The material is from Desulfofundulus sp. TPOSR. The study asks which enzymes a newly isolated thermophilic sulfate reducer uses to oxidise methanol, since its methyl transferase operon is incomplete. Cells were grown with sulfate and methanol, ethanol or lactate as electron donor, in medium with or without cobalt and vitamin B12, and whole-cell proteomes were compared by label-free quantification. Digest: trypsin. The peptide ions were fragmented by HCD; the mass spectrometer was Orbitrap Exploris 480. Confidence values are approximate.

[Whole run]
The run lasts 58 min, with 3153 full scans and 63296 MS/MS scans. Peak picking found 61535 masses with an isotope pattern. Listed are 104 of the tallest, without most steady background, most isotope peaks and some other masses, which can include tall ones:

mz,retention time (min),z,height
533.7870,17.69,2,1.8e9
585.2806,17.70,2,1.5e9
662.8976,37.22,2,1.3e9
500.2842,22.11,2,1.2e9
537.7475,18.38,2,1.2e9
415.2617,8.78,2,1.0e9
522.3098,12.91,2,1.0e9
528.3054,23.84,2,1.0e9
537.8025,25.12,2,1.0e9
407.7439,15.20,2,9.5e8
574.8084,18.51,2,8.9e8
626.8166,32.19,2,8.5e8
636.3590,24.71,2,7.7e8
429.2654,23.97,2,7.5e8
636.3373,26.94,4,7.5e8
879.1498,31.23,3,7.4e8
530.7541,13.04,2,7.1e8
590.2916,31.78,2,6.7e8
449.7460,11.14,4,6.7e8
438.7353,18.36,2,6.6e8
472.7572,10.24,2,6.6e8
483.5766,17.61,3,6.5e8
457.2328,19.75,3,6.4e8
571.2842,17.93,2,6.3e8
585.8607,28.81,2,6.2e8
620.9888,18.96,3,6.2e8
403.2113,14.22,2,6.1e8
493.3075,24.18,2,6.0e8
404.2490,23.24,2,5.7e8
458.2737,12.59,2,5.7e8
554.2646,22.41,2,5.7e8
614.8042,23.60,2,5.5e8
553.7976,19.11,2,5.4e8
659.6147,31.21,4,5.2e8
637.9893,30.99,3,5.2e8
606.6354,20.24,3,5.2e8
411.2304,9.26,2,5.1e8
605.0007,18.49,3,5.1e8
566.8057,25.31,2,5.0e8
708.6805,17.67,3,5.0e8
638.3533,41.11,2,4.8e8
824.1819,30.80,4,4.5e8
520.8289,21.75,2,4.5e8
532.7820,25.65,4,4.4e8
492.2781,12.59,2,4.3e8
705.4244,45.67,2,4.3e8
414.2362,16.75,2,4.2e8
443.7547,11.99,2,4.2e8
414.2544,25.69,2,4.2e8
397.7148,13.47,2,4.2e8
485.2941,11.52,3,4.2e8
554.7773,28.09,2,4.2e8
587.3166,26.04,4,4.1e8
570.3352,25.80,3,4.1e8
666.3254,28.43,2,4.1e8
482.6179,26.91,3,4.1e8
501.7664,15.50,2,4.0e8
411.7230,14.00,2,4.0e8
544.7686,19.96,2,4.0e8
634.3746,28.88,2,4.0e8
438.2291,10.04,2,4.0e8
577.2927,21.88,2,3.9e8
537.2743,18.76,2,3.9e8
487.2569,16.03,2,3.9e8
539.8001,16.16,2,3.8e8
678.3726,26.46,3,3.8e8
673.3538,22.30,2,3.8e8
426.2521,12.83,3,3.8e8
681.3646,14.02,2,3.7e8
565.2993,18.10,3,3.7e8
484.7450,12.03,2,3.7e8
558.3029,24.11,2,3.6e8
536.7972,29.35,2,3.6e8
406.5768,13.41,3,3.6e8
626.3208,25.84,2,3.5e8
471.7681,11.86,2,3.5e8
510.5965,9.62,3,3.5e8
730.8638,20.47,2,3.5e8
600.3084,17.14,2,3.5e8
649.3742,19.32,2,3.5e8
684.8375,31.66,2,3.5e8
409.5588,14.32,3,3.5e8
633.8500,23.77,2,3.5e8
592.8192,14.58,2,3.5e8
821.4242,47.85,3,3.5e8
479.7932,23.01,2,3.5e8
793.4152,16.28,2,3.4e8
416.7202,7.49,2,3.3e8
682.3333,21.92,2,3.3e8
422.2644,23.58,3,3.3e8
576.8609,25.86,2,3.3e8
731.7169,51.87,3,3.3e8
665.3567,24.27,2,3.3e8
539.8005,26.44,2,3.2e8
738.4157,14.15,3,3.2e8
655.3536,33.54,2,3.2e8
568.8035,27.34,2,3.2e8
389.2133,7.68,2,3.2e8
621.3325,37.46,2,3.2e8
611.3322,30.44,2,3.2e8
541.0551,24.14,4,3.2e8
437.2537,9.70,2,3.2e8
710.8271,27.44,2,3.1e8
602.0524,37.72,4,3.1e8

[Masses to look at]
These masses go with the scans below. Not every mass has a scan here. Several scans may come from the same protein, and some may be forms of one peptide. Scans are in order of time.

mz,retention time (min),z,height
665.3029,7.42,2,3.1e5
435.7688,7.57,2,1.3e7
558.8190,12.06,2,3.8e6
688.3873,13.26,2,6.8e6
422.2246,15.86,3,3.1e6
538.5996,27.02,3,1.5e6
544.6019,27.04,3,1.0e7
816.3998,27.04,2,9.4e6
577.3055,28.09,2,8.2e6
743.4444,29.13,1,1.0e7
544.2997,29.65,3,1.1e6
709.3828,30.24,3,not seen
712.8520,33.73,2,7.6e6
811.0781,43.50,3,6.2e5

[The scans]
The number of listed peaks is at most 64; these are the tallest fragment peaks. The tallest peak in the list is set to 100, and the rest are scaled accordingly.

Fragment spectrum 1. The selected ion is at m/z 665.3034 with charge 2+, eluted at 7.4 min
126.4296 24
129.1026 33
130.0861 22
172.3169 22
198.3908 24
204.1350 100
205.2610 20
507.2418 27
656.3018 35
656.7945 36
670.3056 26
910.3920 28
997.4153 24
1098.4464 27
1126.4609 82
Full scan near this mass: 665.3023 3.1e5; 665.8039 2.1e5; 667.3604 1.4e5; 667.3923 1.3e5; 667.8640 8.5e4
Likeliest peptide: SGREETYSSEGK (prob. 90%)
Protein: Carboxyl-terminal processing protease (SAMN02745219_00570, A0A1M6C2D3, Desulfofundulus thermosubterraneus)
Assignments:
ion	m/z
y2	204.1350
b10	1126.4609
p-H2O++	656.3018
y1-H2O	129.1026
b8	910.3920
y5	507.2418
y6	670.3056
b9	997.4153
y1-NH3	130.0861

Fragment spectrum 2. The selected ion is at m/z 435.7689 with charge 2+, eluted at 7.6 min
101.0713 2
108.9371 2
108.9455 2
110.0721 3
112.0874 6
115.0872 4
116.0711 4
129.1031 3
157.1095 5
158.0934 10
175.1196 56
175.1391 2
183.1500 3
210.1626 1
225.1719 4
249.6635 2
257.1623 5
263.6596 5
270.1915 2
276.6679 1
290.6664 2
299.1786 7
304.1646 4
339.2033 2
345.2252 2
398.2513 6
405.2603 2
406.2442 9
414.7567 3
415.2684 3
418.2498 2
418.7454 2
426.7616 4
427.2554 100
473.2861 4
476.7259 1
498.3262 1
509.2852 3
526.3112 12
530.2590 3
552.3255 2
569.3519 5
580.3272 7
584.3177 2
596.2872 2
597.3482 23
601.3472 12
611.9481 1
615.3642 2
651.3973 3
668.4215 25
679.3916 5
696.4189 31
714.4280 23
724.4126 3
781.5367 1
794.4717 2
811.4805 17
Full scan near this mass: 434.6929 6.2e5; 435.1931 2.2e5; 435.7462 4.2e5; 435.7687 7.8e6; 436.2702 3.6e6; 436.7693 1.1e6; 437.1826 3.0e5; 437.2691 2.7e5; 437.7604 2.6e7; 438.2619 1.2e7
Likeliest peptide: RLQQAVR (prob. 99%)
Protein: Tetratricopeptide repeat-containing protein (SAMN02745219_01512, A0A1M6FQ53, Desulfofundulus thermosubterraneus)
Assignments:
ion	m/z
p-NH3++	427.2554
y1	175.1196
b6	696.4189
a6	668.4215
b5	597.3482
y6	714.4280
b4	526.3112
y5	601.3472
y1-NH3	158.0934
b5++	299.1786
b5-NH3	580.3272
Imm-R-NH3	112.0874
b3	398.2513
y2-NH3	257.1623
a5	569.3519
b6-NH3	679.3916
y1-H2O	157.1095
b4++	263.6596
p-H2O++	426.7616
y4	473.2861
b4-NH3	509.2852
y3	345.2252
y5-NH3	584.3177
b2	270.1915
b5-NH3++	290.6664
Imm-Q	101.0713

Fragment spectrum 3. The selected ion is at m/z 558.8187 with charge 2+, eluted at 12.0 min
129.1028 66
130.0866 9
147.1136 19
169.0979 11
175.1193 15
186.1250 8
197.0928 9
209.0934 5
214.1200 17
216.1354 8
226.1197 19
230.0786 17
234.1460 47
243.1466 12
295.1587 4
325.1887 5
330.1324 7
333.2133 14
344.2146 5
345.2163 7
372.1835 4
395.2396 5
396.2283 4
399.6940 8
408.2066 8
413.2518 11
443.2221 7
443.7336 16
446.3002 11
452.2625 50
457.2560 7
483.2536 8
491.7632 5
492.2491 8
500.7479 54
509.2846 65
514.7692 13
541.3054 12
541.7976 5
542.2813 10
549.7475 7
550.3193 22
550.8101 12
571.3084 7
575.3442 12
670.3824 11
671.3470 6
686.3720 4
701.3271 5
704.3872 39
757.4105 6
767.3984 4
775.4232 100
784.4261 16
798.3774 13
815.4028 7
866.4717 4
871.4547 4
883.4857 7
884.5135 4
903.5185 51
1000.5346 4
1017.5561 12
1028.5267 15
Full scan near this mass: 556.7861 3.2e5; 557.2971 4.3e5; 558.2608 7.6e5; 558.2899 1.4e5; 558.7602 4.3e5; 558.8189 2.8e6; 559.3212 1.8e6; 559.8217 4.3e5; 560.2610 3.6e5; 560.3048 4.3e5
Likeliest peptide: VNKAEELVSK (prob. 99%)
Protein: Tetratricopeptide repeat-containing protein (SAMN02745219_01512, A0A1M6FQ53, Desulfofundulus thermosubterraneus)
Assignments:
ion	m/z
y7	775.4232
y1-H2O	129.1028
y9++	509.2846
y8	903.5185
y8++	452.2625
y2	234.1460
y6	704.3872
y1	147.1136
b2	214.1200
b7	784.4261
y3	333.2133
y5	575.3442
internal-NK	243.1466
y9	1017.5561
y4	446.3002
b4	413.2518
b2-NH3	197.0928
y1-NH3	130.0866
y2-H2O	216.1354
a2	186.1250
internal-AEE	330.1324
b8	883.4857
b6	671.3470
y7-H2O	757.4105
b3-NH3	325.1887
b4-H2O	395.2396
b8-NH3	866.4717
b4-NH3	396.2283
y6-H2O	686.3720
b7-NH3	767.3984
y9-NH3	1000.5346

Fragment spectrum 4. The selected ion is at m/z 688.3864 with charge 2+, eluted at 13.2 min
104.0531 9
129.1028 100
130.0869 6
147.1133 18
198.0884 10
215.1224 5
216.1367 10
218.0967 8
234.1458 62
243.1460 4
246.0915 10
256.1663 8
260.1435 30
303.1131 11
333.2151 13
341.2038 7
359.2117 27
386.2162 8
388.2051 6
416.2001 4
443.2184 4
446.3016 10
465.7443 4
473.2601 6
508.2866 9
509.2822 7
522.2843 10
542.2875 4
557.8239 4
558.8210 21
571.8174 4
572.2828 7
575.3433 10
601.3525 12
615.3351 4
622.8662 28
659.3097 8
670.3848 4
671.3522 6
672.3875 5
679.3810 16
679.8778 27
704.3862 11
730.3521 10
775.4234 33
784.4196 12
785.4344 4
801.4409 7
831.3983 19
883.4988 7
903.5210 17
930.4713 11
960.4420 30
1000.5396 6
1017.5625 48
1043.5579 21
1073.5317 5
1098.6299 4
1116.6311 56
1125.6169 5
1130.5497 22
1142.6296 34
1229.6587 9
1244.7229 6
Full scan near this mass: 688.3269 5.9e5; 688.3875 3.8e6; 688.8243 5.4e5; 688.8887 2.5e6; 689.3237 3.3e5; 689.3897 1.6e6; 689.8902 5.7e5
Against scan 3, this peptide measures about 259.14 Da heavier. Shared peaks include that scan's y3, y4, y5, y6, y7, y8, y9 and y9++. Moved by the same mass: scan 3's b2 to 473.2601 (b4 here), b4 to 672.3875 (b6 here), b6 to 930.4713 (b8 here), b7 to 1043.5579 (b9 here), b8 to 1142.6296 (b10 here).
Likeliest peptide: MKVNKAEELVSK (prob. 99%)
Protein: Tetratricopeptide repeat-containing protein (SAMN02745219_01512, A0A1M6FQ53, Desulfofundulus thermosubterraneus)
Assignments:
ion	m/z
y1-H2O	129.1028
y2	234.1458
y10	1116.6311
y9	1017.5625
b10	1142.6296
y7	775.4234
b2	260.1435
y11++	622.8662
b3	359.2117
p-NH3++	679.8778
y10++	558.8210
b9	1043.5579
y1	147.1133
y8	903.5210
p-H2O++	679.3810
y3	333.2151
b5	601.3525
y6	704.3862
b8	930.4713
y4	446.3016
y2-H2O	216.1367
b9++	522.2843
y5	575.3433
Imm-M	104.0531
b11	1229.6587
y9++	509.2822
b3-H2O	341.2038
b7	801.4409
y11	1244.7229
y1-NH3	130.0869
b4	473.2601
y9-NH3	1000.5396
b6	672.3875
b11++	615.3351
b10++	571.8174
internal-AEEL	443.2184
internal-NK	243.1460
b8++	465.7443
y10-H2O	1098.6299

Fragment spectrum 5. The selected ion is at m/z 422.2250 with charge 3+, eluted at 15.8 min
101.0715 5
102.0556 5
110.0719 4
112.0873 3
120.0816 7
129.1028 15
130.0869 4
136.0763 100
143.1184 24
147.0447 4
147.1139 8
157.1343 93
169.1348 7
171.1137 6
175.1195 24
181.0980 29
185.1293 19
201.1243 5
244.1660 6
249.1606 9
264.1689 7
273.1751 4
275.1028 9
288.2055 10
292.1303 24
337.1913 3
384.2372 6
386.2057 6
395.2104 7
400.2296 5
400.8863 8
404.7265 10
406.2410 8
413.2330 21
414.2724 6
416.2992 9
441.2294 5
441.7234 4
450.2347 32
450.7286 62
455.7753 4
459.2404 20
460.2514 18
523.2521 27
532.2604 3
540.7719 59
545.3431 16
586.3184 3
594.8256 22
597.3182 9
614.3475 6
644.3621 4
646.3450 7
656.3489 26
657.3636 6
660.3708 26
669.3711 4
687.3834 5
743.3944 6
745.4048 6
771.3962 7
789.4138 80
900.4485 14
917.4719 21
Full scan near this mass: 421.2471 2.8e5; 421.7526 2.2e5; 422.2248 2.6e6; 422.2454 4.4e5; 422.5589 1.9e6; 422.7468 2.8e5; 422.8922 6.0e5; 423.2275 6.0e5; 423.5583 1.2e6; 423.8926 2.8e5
Likeliest peptide: ALYQEDRD[Methyl]LK (prob. 65%) / ALYQEDR[Methyl]DLK (prob. 20%)
Protein: 2Fe-2S iron-sulfur cluster binding domain-containing protein (GFC01_00605, A0A6N7IMA9, Desulfofundulus thermobenzoicus)
Assignments (top candidate):
ion	m/z
Imm-Y	136.0763
a2	157.1343
y6	789.4138
y7-NH3++	450.7286
y8++	540.7719
y7-H2O++	450.2347
y5	660.3708
internal-YQ	292.1303
y7	917.4719
y7++	459.2404
b2	185.1293
y4	545.3431
y1-H2O	129.1028
y7-NH3	900.4485
y9++	597.3182
y1	147.1139
y4-H2O++	264.1689
y6-H2O	771.3962
y6++	395.2104
y6-H2O++	386.2057
Imm-E	102.0556
Imm-Q	101.0715
y1-NH3	130.0869
y4++	273.1751
y8-NH3++	532.2604
Imm-R-NH3	112.0873

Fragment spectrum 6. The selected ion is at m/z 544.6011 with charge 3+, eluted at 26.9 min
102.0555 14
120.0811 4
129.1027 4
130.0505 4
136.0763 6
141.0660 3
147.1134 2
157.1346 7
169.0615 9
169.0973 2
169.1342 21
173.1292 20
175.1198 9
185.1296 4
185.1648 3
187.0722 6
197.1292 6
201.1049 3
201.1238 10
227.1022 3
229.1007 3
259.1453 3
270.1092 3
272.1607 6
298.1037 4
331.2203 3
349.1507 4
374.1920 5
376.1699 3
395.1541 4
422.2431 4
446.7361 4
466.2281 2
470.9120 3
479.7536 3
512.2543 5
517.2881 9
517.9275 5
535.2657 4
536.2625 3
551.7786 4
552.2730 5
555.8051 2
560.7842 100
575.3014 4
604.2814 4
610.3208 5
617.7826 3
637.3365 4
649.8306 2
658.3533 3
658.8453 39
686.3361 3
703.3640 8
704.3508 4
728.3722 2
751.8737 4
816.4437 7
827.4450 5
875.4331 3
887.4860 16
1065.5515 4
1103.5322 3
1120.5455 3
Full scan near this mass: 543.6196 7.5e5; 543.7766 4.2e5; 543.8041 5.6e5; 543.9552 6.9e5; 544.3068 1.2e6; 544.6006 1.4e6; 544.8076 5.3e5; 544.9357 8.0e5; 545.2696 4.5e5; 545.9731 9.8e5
Likeliest peptide: EGEPVPMFIDGERR (prob. 99%)
Protein: Tetratricopeptide repeat-containing protein (SAMN02745219_01512, A0A1M6FQ53, Desulfofundulus thermosubterraneus)
Assignments:
ion	m/z
y9++	560.7842
y11++	658.8453
internal-PV-CO	169.1342
a1	102.0555
y1	175.1198
b2-H2O	169.0615
y4	517.2881
b2	187.0722
internal-PV	197.1292
y9-NH3++	552.2730
y8++	512.2543
y10++	610.3208
y7++	446.7361
y9-H2O++	551.7786
internal-PMFID	604.2814
b4-H2O	395.1541
Imm-F	120.0811
b3-H2O	298.1037
y13++	751.8737
y2	331.2203
internal-PMF	376.1699
y7-NH3	875.4331
internal-PM	229.1007
y4++	259.1453
y9-NH3	1103.5322
y9	1120.5455
internal-EP	227.1022
internal-PM-CO	201.1049
y6-NH3	728.3722
y11-H2O++	649.8306

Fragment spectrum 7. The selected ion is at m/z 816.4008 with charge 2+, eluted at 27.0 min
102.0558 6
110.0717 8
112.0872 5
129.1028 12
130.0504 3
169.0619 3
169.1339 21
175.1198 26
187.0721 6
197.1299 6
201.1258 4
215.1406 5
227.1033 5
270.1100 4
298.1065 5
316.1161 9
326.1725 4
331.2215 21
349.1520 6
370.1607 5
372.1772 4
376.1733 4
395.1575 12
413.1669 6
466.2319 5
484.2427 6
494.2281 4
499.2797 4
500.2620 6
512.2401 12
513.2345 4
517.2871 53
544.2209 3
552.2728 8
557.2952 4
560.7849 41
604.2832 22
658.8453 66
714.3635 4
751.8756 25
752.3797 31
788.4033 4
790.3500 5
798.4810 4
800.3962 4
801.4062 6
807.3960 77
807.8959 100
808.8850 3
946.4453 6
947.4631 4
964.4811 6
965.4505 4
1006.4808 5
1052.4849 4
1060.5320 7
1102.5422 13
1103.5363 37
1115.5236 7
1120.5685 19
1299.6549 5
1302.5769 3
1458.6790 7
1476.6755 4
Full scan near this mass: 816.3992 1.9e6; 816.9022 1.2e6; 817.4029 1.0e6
The same neutral mass as scan 6, at another charge and at about the same time. Shared peaks include that scan's b2, y1, y2, y4, y9, y9++, y11++ and y13++.
Likeliest peptide: EGEPVPMFIDGERR (prob. 99%)
Protein: Tetratricopeptide repeat-containing protein (SAMN02745219_01512, A0A1M6FQ53, Desulfofundulus thermosubterraneus)
Assignments:
ion	m/z
p-H2O++ iso1	807.8959
p-H2O++	807.3960
y11++	658.8453
y4	517.2871
y9++	560.7849
y9-NH3	1103.5363
y13++ iso1	752.3797
y1	175.1198
y13++	751.8756
internal-PMFID	604.2832
y2	331.2215
internal-PV-CO	169.1339
y9	1120.5685
y9-H2O	1102.5422
b4-H2O	395.1575
b5	512.2401
b3	316.1161
y9-NH3++	552.2728
b10	1115.5236
b2	187.0721
a1	102.0558
a5	484.2427
internal-PV	197.1299
b4	413.1669
y4-NH3	500.2620
y11-NH3	1299.6549
y8-NH3	1006.4808
Imm-R-NH3	112.0872
internal-EP	227.1033
b3-H2O	298.1065
y4-H2O	499.2797
internal-EPV	326.1725
y12-H2O++	714.3635
internal-PMF	376.1733
b5-H2O	494.2281
b2-H2O	169.0619

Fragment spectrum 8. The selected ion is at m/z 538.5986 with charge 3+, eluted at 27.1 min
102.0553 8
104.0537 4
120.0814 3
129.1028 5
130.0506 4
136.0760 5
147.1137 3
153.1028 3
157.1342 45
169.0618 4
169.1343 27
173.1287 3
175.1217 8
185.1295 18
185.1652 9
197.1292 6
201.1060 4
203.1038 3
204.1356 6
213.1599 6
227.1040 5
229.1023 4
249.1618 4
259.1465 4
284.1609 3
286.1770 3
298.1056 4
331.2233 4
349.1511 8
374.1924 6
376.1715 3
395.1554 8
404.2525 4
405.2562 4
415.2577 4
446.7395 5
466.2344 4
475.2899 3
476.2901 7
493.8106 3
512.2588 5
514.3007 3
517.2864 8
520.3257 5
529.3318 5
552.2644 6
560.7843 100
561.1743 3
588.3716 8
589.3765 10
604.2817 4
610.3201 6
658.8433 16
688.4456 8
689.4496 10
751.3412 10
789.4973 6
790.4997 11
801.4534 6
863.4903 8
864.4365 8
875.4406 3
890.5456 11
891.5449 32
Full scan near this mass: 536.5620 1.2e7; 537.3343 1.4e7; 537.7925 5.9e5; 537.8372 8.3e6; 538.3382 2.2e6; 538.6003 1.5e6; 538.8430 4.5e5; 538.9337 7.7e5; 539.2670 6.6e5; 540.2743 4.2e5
Compared with scan 6, the neutral mass is about 18.01 Da lighter. The peaks in common include scan 6's y2, y4, y4++, y7++, y8++, y9++, y10++ and y11++. Moved by the same mass: scan 6's b2 to 169.0618.
Likeliest peptide: [Glu->pyro-Glu]-EGEPVPMFIDGERR (prob. 70%) / none of these (prob. 30%)
Protein: Tetratricopeptide repeat-containing protein (SAMN02745219_01512, A0A1M6FQ53, Desulfofundulus thermosubterraneus), if the peptide is right
Assignments:
ion	m/z
y9++	560.7843
y11++	658.8433
y1	175.1217
Imm-E	102.0553
b4	395.1554
y4	517.2864
y10++	610.3201
y9-NH3++	552.2644
y8++	512.2588
y7++	446.7395
y4++	259.1465
Imm-M	104.0537
internal-PMFID	604.2817
b3	298.1056
y2	331.2233
b2	169.0618
internal-PMF	376.1715
Imm-F	120.0814
y7-NH3	875.4406

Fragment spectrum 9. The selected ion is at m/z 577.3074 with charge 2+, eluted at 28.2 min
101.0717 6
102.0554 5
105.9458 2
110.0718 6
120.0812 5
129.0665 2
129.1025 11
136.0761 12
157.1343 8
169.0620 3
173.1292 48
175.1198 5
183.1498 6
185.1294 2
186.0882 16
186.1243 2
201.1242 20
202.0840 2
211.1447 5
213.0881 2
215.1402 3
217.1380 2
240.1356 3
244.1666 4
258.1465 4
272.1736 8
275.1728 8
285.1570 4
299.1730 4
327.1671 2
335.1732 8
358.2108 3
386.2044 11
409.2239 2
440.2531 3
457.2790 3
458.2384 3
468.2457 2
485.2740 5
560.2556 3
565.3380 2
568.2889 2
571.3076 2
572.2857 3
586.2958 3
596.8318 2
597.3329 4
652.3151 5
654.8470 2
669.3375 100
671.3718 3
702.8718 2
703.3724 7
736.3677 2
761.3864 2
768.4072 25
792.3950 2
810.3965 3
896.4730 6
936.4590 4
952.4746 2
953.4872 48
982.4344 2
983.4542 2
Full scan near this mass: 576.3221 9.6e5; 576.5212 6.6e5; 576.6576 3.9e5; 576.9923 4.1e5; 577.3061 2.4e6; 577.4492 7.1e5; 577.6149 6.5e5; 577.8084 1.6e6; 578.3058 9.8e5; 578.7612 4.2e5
Likeliest peptide: no reliable match

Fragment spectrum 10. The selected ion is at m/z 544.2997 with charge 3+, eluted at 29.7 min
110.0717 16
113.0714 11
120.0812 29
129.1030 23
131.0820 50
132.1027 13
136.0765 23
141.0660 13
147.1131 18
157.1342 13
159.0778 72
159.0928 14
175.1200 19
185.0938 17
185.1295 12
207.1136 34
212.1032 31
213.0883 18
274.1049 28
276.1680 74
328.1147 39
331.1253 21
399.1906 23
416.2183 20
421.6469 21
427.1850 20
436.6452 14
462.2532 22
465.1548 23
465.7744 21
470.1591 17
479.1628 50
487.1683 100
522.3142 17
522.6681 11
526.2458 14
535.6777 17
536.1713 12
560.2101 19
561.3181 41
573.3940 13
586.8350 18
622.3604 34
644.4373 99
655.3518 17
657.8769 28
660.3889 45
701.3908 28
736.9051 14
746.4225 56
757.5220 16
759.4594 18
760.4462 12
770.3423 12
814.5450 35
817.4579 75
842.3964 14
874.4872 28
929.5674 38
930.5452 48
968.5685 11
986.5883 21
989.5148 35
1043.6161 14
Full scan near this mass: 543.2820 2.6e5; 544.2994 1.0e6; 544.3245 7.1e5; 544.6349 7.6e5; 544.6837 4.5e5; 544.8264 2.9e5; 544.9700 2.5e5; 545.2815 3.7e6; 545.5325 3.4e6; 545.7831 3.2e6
Likeliest peptide: ASASAAEILAGAVKDTR (prob. 99%)
Protein: Carboxyl-terminal processing protease (SAMN02745219_00570, A0A1M6C2D3, Desulfofundulus thermosubterraneus)
Assignments:
ion	m/z
y8	817.4579
y2	276.1680
b2	159.0778
y7	746.4225
a2	131.0820
y9	930.5452
y12++	622.3604
b3-H2O	212.1032
y14++	701.3908
y13++	657.8769
y9++	465.7744
y1	175.1200
y11++	586.8350
y10++	522.3142
y10	1043.6161
y15++	736.9051
b2-H2O	141.0660

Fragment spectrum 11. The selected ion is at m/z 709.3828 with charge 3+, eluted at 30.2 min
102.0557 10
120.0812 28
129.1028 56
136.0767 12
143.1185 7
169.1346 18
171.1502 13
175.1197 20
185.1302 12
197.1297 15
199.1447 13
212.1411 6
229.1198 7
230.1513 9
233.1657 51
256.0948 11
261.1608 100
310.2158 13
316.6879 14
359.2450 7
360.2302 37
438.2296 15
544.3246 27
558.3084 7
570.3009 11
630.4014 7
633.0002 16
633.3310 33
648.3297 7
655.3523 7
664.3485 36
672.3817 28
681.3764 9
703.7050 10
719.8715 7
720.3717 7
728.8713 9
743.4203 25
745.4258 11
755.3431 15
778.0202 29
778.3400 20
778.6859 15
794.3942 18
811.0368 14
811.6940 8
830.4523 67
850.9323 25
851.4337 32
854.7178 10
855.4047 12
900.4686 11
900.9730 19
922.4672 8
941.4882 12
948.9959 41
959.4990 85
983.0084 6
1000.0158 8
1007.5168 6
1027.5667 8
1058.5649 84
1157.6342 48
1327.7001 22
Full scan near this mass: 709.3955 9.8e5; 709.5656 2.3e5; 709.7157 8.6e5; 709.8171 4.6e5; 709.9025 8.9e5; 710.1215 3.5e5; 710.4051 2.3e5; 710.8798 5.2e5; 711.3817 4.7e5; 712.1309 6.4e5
Likeliest peptide: KTPVLMEPDQELDKIVDR (prob. 99%)
Protein: Tetratricopeptide repeat-containing protein (SAMN02745219_01512, A0A1M6FQ53, Desulfofundulus thermosubterraneus)
Assignments:
ion	m/z
y16++	948.9959
y11++	664.3485
y16+++ iso1	633.3310
y14++ iso1	851.4337
y14++	850.9323
y11	1327.7001
y1	175.1197
y15++ iso1	900.9730
y13++	794.3942
y16+++	633.0002
b10++	570.3009
y15++	900.4686
y6	745.4258
Imm-E	102.0557
p-NH3+++	703.7050
y12++	728.8713
b2	230.1513
y11-H2O++	655.3523
y9++	558.3084
y5	630.4014
y12-H2O++ iso1	720.3717
y12-H2O++	719.8715
b2-H2O	212.1411

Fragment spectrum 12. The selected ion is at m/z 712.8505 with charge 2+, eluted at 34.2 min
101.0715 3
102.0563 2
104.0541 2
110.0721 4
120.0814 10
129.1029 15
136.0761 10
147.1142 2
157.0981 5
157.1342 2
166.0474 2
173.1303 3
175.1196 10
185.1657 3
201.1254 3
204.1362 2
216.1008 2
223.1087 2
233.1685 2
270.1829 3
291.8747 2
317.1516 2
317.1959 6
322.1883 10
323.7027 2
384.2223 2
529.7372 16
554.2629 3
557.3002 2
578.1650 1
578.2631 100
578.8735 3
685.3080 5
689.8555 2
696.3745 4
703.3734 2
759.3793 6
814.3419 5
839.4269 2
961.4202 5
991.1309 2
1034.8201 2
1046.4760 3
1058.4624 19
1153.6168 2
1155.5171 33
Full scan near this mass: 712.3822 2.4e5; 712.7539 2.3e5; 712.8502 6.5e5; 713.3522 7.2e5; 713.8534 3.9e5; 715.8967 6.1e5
Likeliest peptide: GVIPPFEM[Oxidation]GYE[Methyl]R (prob. 85%) / none of these (prob. 15%)
Protein: Tetratricopeptide repeat-containing protein (SAMN02745219_01512, A0A1M6FQ53, Desulfofundulus thermosubterraneus)
Assignments:
ion	m/z
y9++	578.2631
y9	1155.5171
y8	1058.4624
y8++	529.7372
a2	129.1029
Imm-F	120.0814
Imm-Y	136.0761
y1	175.1196
y7	961.4202
y6	814.3419
b2	157.0981
y5	685.3080
b3	270.1829
Imm-E	102.0563
Imm-M	104.0541

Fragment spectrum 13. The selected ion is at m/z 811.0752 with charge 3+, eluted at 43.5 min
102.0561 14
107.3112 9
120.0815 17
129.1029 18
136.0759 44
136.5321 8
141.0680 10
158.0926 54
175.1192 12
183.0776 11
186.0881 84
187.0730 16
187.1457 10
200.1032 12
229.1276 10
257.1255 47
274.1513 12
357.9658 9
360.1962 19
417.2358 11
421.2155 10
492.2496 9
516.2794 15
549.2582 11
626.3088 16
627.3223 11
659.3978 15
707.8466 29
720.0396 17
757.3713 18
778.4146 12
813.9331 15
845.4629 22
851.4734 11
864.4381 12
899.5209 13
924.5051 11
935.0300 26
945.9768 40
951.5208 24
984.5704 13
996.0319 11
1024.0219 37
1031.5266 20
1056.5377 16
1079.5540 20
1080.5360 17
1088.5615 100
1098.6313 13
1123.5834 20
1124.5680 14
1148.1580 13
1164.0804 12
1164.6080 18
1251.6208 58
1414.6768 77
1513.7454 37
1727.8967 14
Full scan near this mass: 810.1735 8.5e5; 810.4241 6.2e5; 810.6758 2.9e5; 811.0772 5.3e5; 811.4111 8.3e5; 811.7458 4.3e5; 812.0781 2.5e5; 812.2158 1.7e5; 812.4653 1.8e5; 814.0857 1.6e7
Likeliest peptide: NAAQGVYTLVYYGGEWGEKLGR (prob. 99%)
Protein: Tetratricopeptide repeat-containing protein (SAMN02745219_01512, A0A1M6FQ53, Desulfofundulus thermosubterraneus)
Assignments:
ion	m/z
y10	1088.5615
b2	186.0881
y12	1414.6768
y11	1251.6208
a2	158.0926
b3	257.1255
Imm-Y	136.0759
y16++	945.9768
y18++	1024.0219
y13	1513.7454
y12++	707.8466
y7	845.4629
y19-NH3++	1079.5540
y9	1031.5266
y20++	1123.5834
y13++	757.3713
internal-GE	187.0730
y11++	626.3088
y14++	813.9331
y15	1727.8967
Imm-E	102.0561
y1	175.1192
y15++	864.4381
internal-AQ	200.1032
a3	229.1276

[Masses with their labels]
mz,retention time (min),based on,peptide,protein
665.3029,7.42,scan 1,SGREETYSSEGK,Carboxyl-terminal processing protease (A0A1M6C2D3)
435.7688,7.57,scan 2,RLQQAVR,Tetratricopeptide repeat-containing protein (A0A1M6FQ53)
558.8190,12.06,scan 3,VNKAEELVSK,Tetratricopeptide repeat-containing protein (A0A1M6FQ53)
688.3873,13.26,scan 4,MKVNKAEELVSK,Tetratricopeptide repeat-containing protein (A0A1M6FQ53)
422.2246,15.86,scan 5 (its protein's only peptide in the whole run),ALYQEDRD[Methyl]LK (site uncertain),2Fe-2S iron-sulfur cluster binding domain-containing protein (A0A6N7IMA9) (rests on one peptide)
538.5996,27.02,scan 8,[Glu->pyro-Glu]-EGEPVPMFIDGERR (uncertain),"Tetratricopeptide repeat-containing protein (A0A1M6FQ53), if the peptide is right"
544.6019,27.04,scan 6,EGEPVPMFIDGERR,Tetratricopeptide repeat-containing protein (A0A1M6FQ53)
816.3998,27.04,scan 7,EGEPVPMFIDGERR,Tetratricopeptide repeat-containing protein (A0A1M6FQ53)
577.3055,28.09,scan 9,no label,-
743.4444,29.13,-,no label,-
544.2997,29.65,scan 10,ASASAAEILAGAVKDTR,Carboxyl-terminal processing protease (A0A1M6C2D3)
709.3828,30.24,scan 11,KTPVLMEPDQELDKIVDR,Tetratricopeptide repeat-containing protein (A0A1M6FQ53)
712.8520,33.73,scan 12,GVIPPFEM[Oxidation]GYE[Methyl]R,Tetratricopeptide repeat-containing protein (A0A1M6FQ53)
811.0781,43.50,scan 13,NAAQGVYTLVYYGGEWGEKLGR,Tetratricopeptide repeat-containing protein (A0A1M6FQ53)

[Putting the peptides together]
- Scans 1 and 10: 2 peptides of Carboxyl-terminal processing protease (SAMN02745219_00570, A0A1M6C2D3, Desulfofundulus thermosubterraneus). These scans cover residues 268-279 and 292-308 of its 388 residues.
- Scans 2, 3, 4, 6, 7, 11, 12 and 13: 7 peptides of Tetratricopeptide repeat-containing protein (SAMN02745219_01512, A0A1M6FQ53, Desulfofundulus thermosubterraneus). These scans cover residues 1-12, 99-105, 205-216, 261-282, 310-323 and 329-346 of its 627 residues. Scan 8 may belong here too.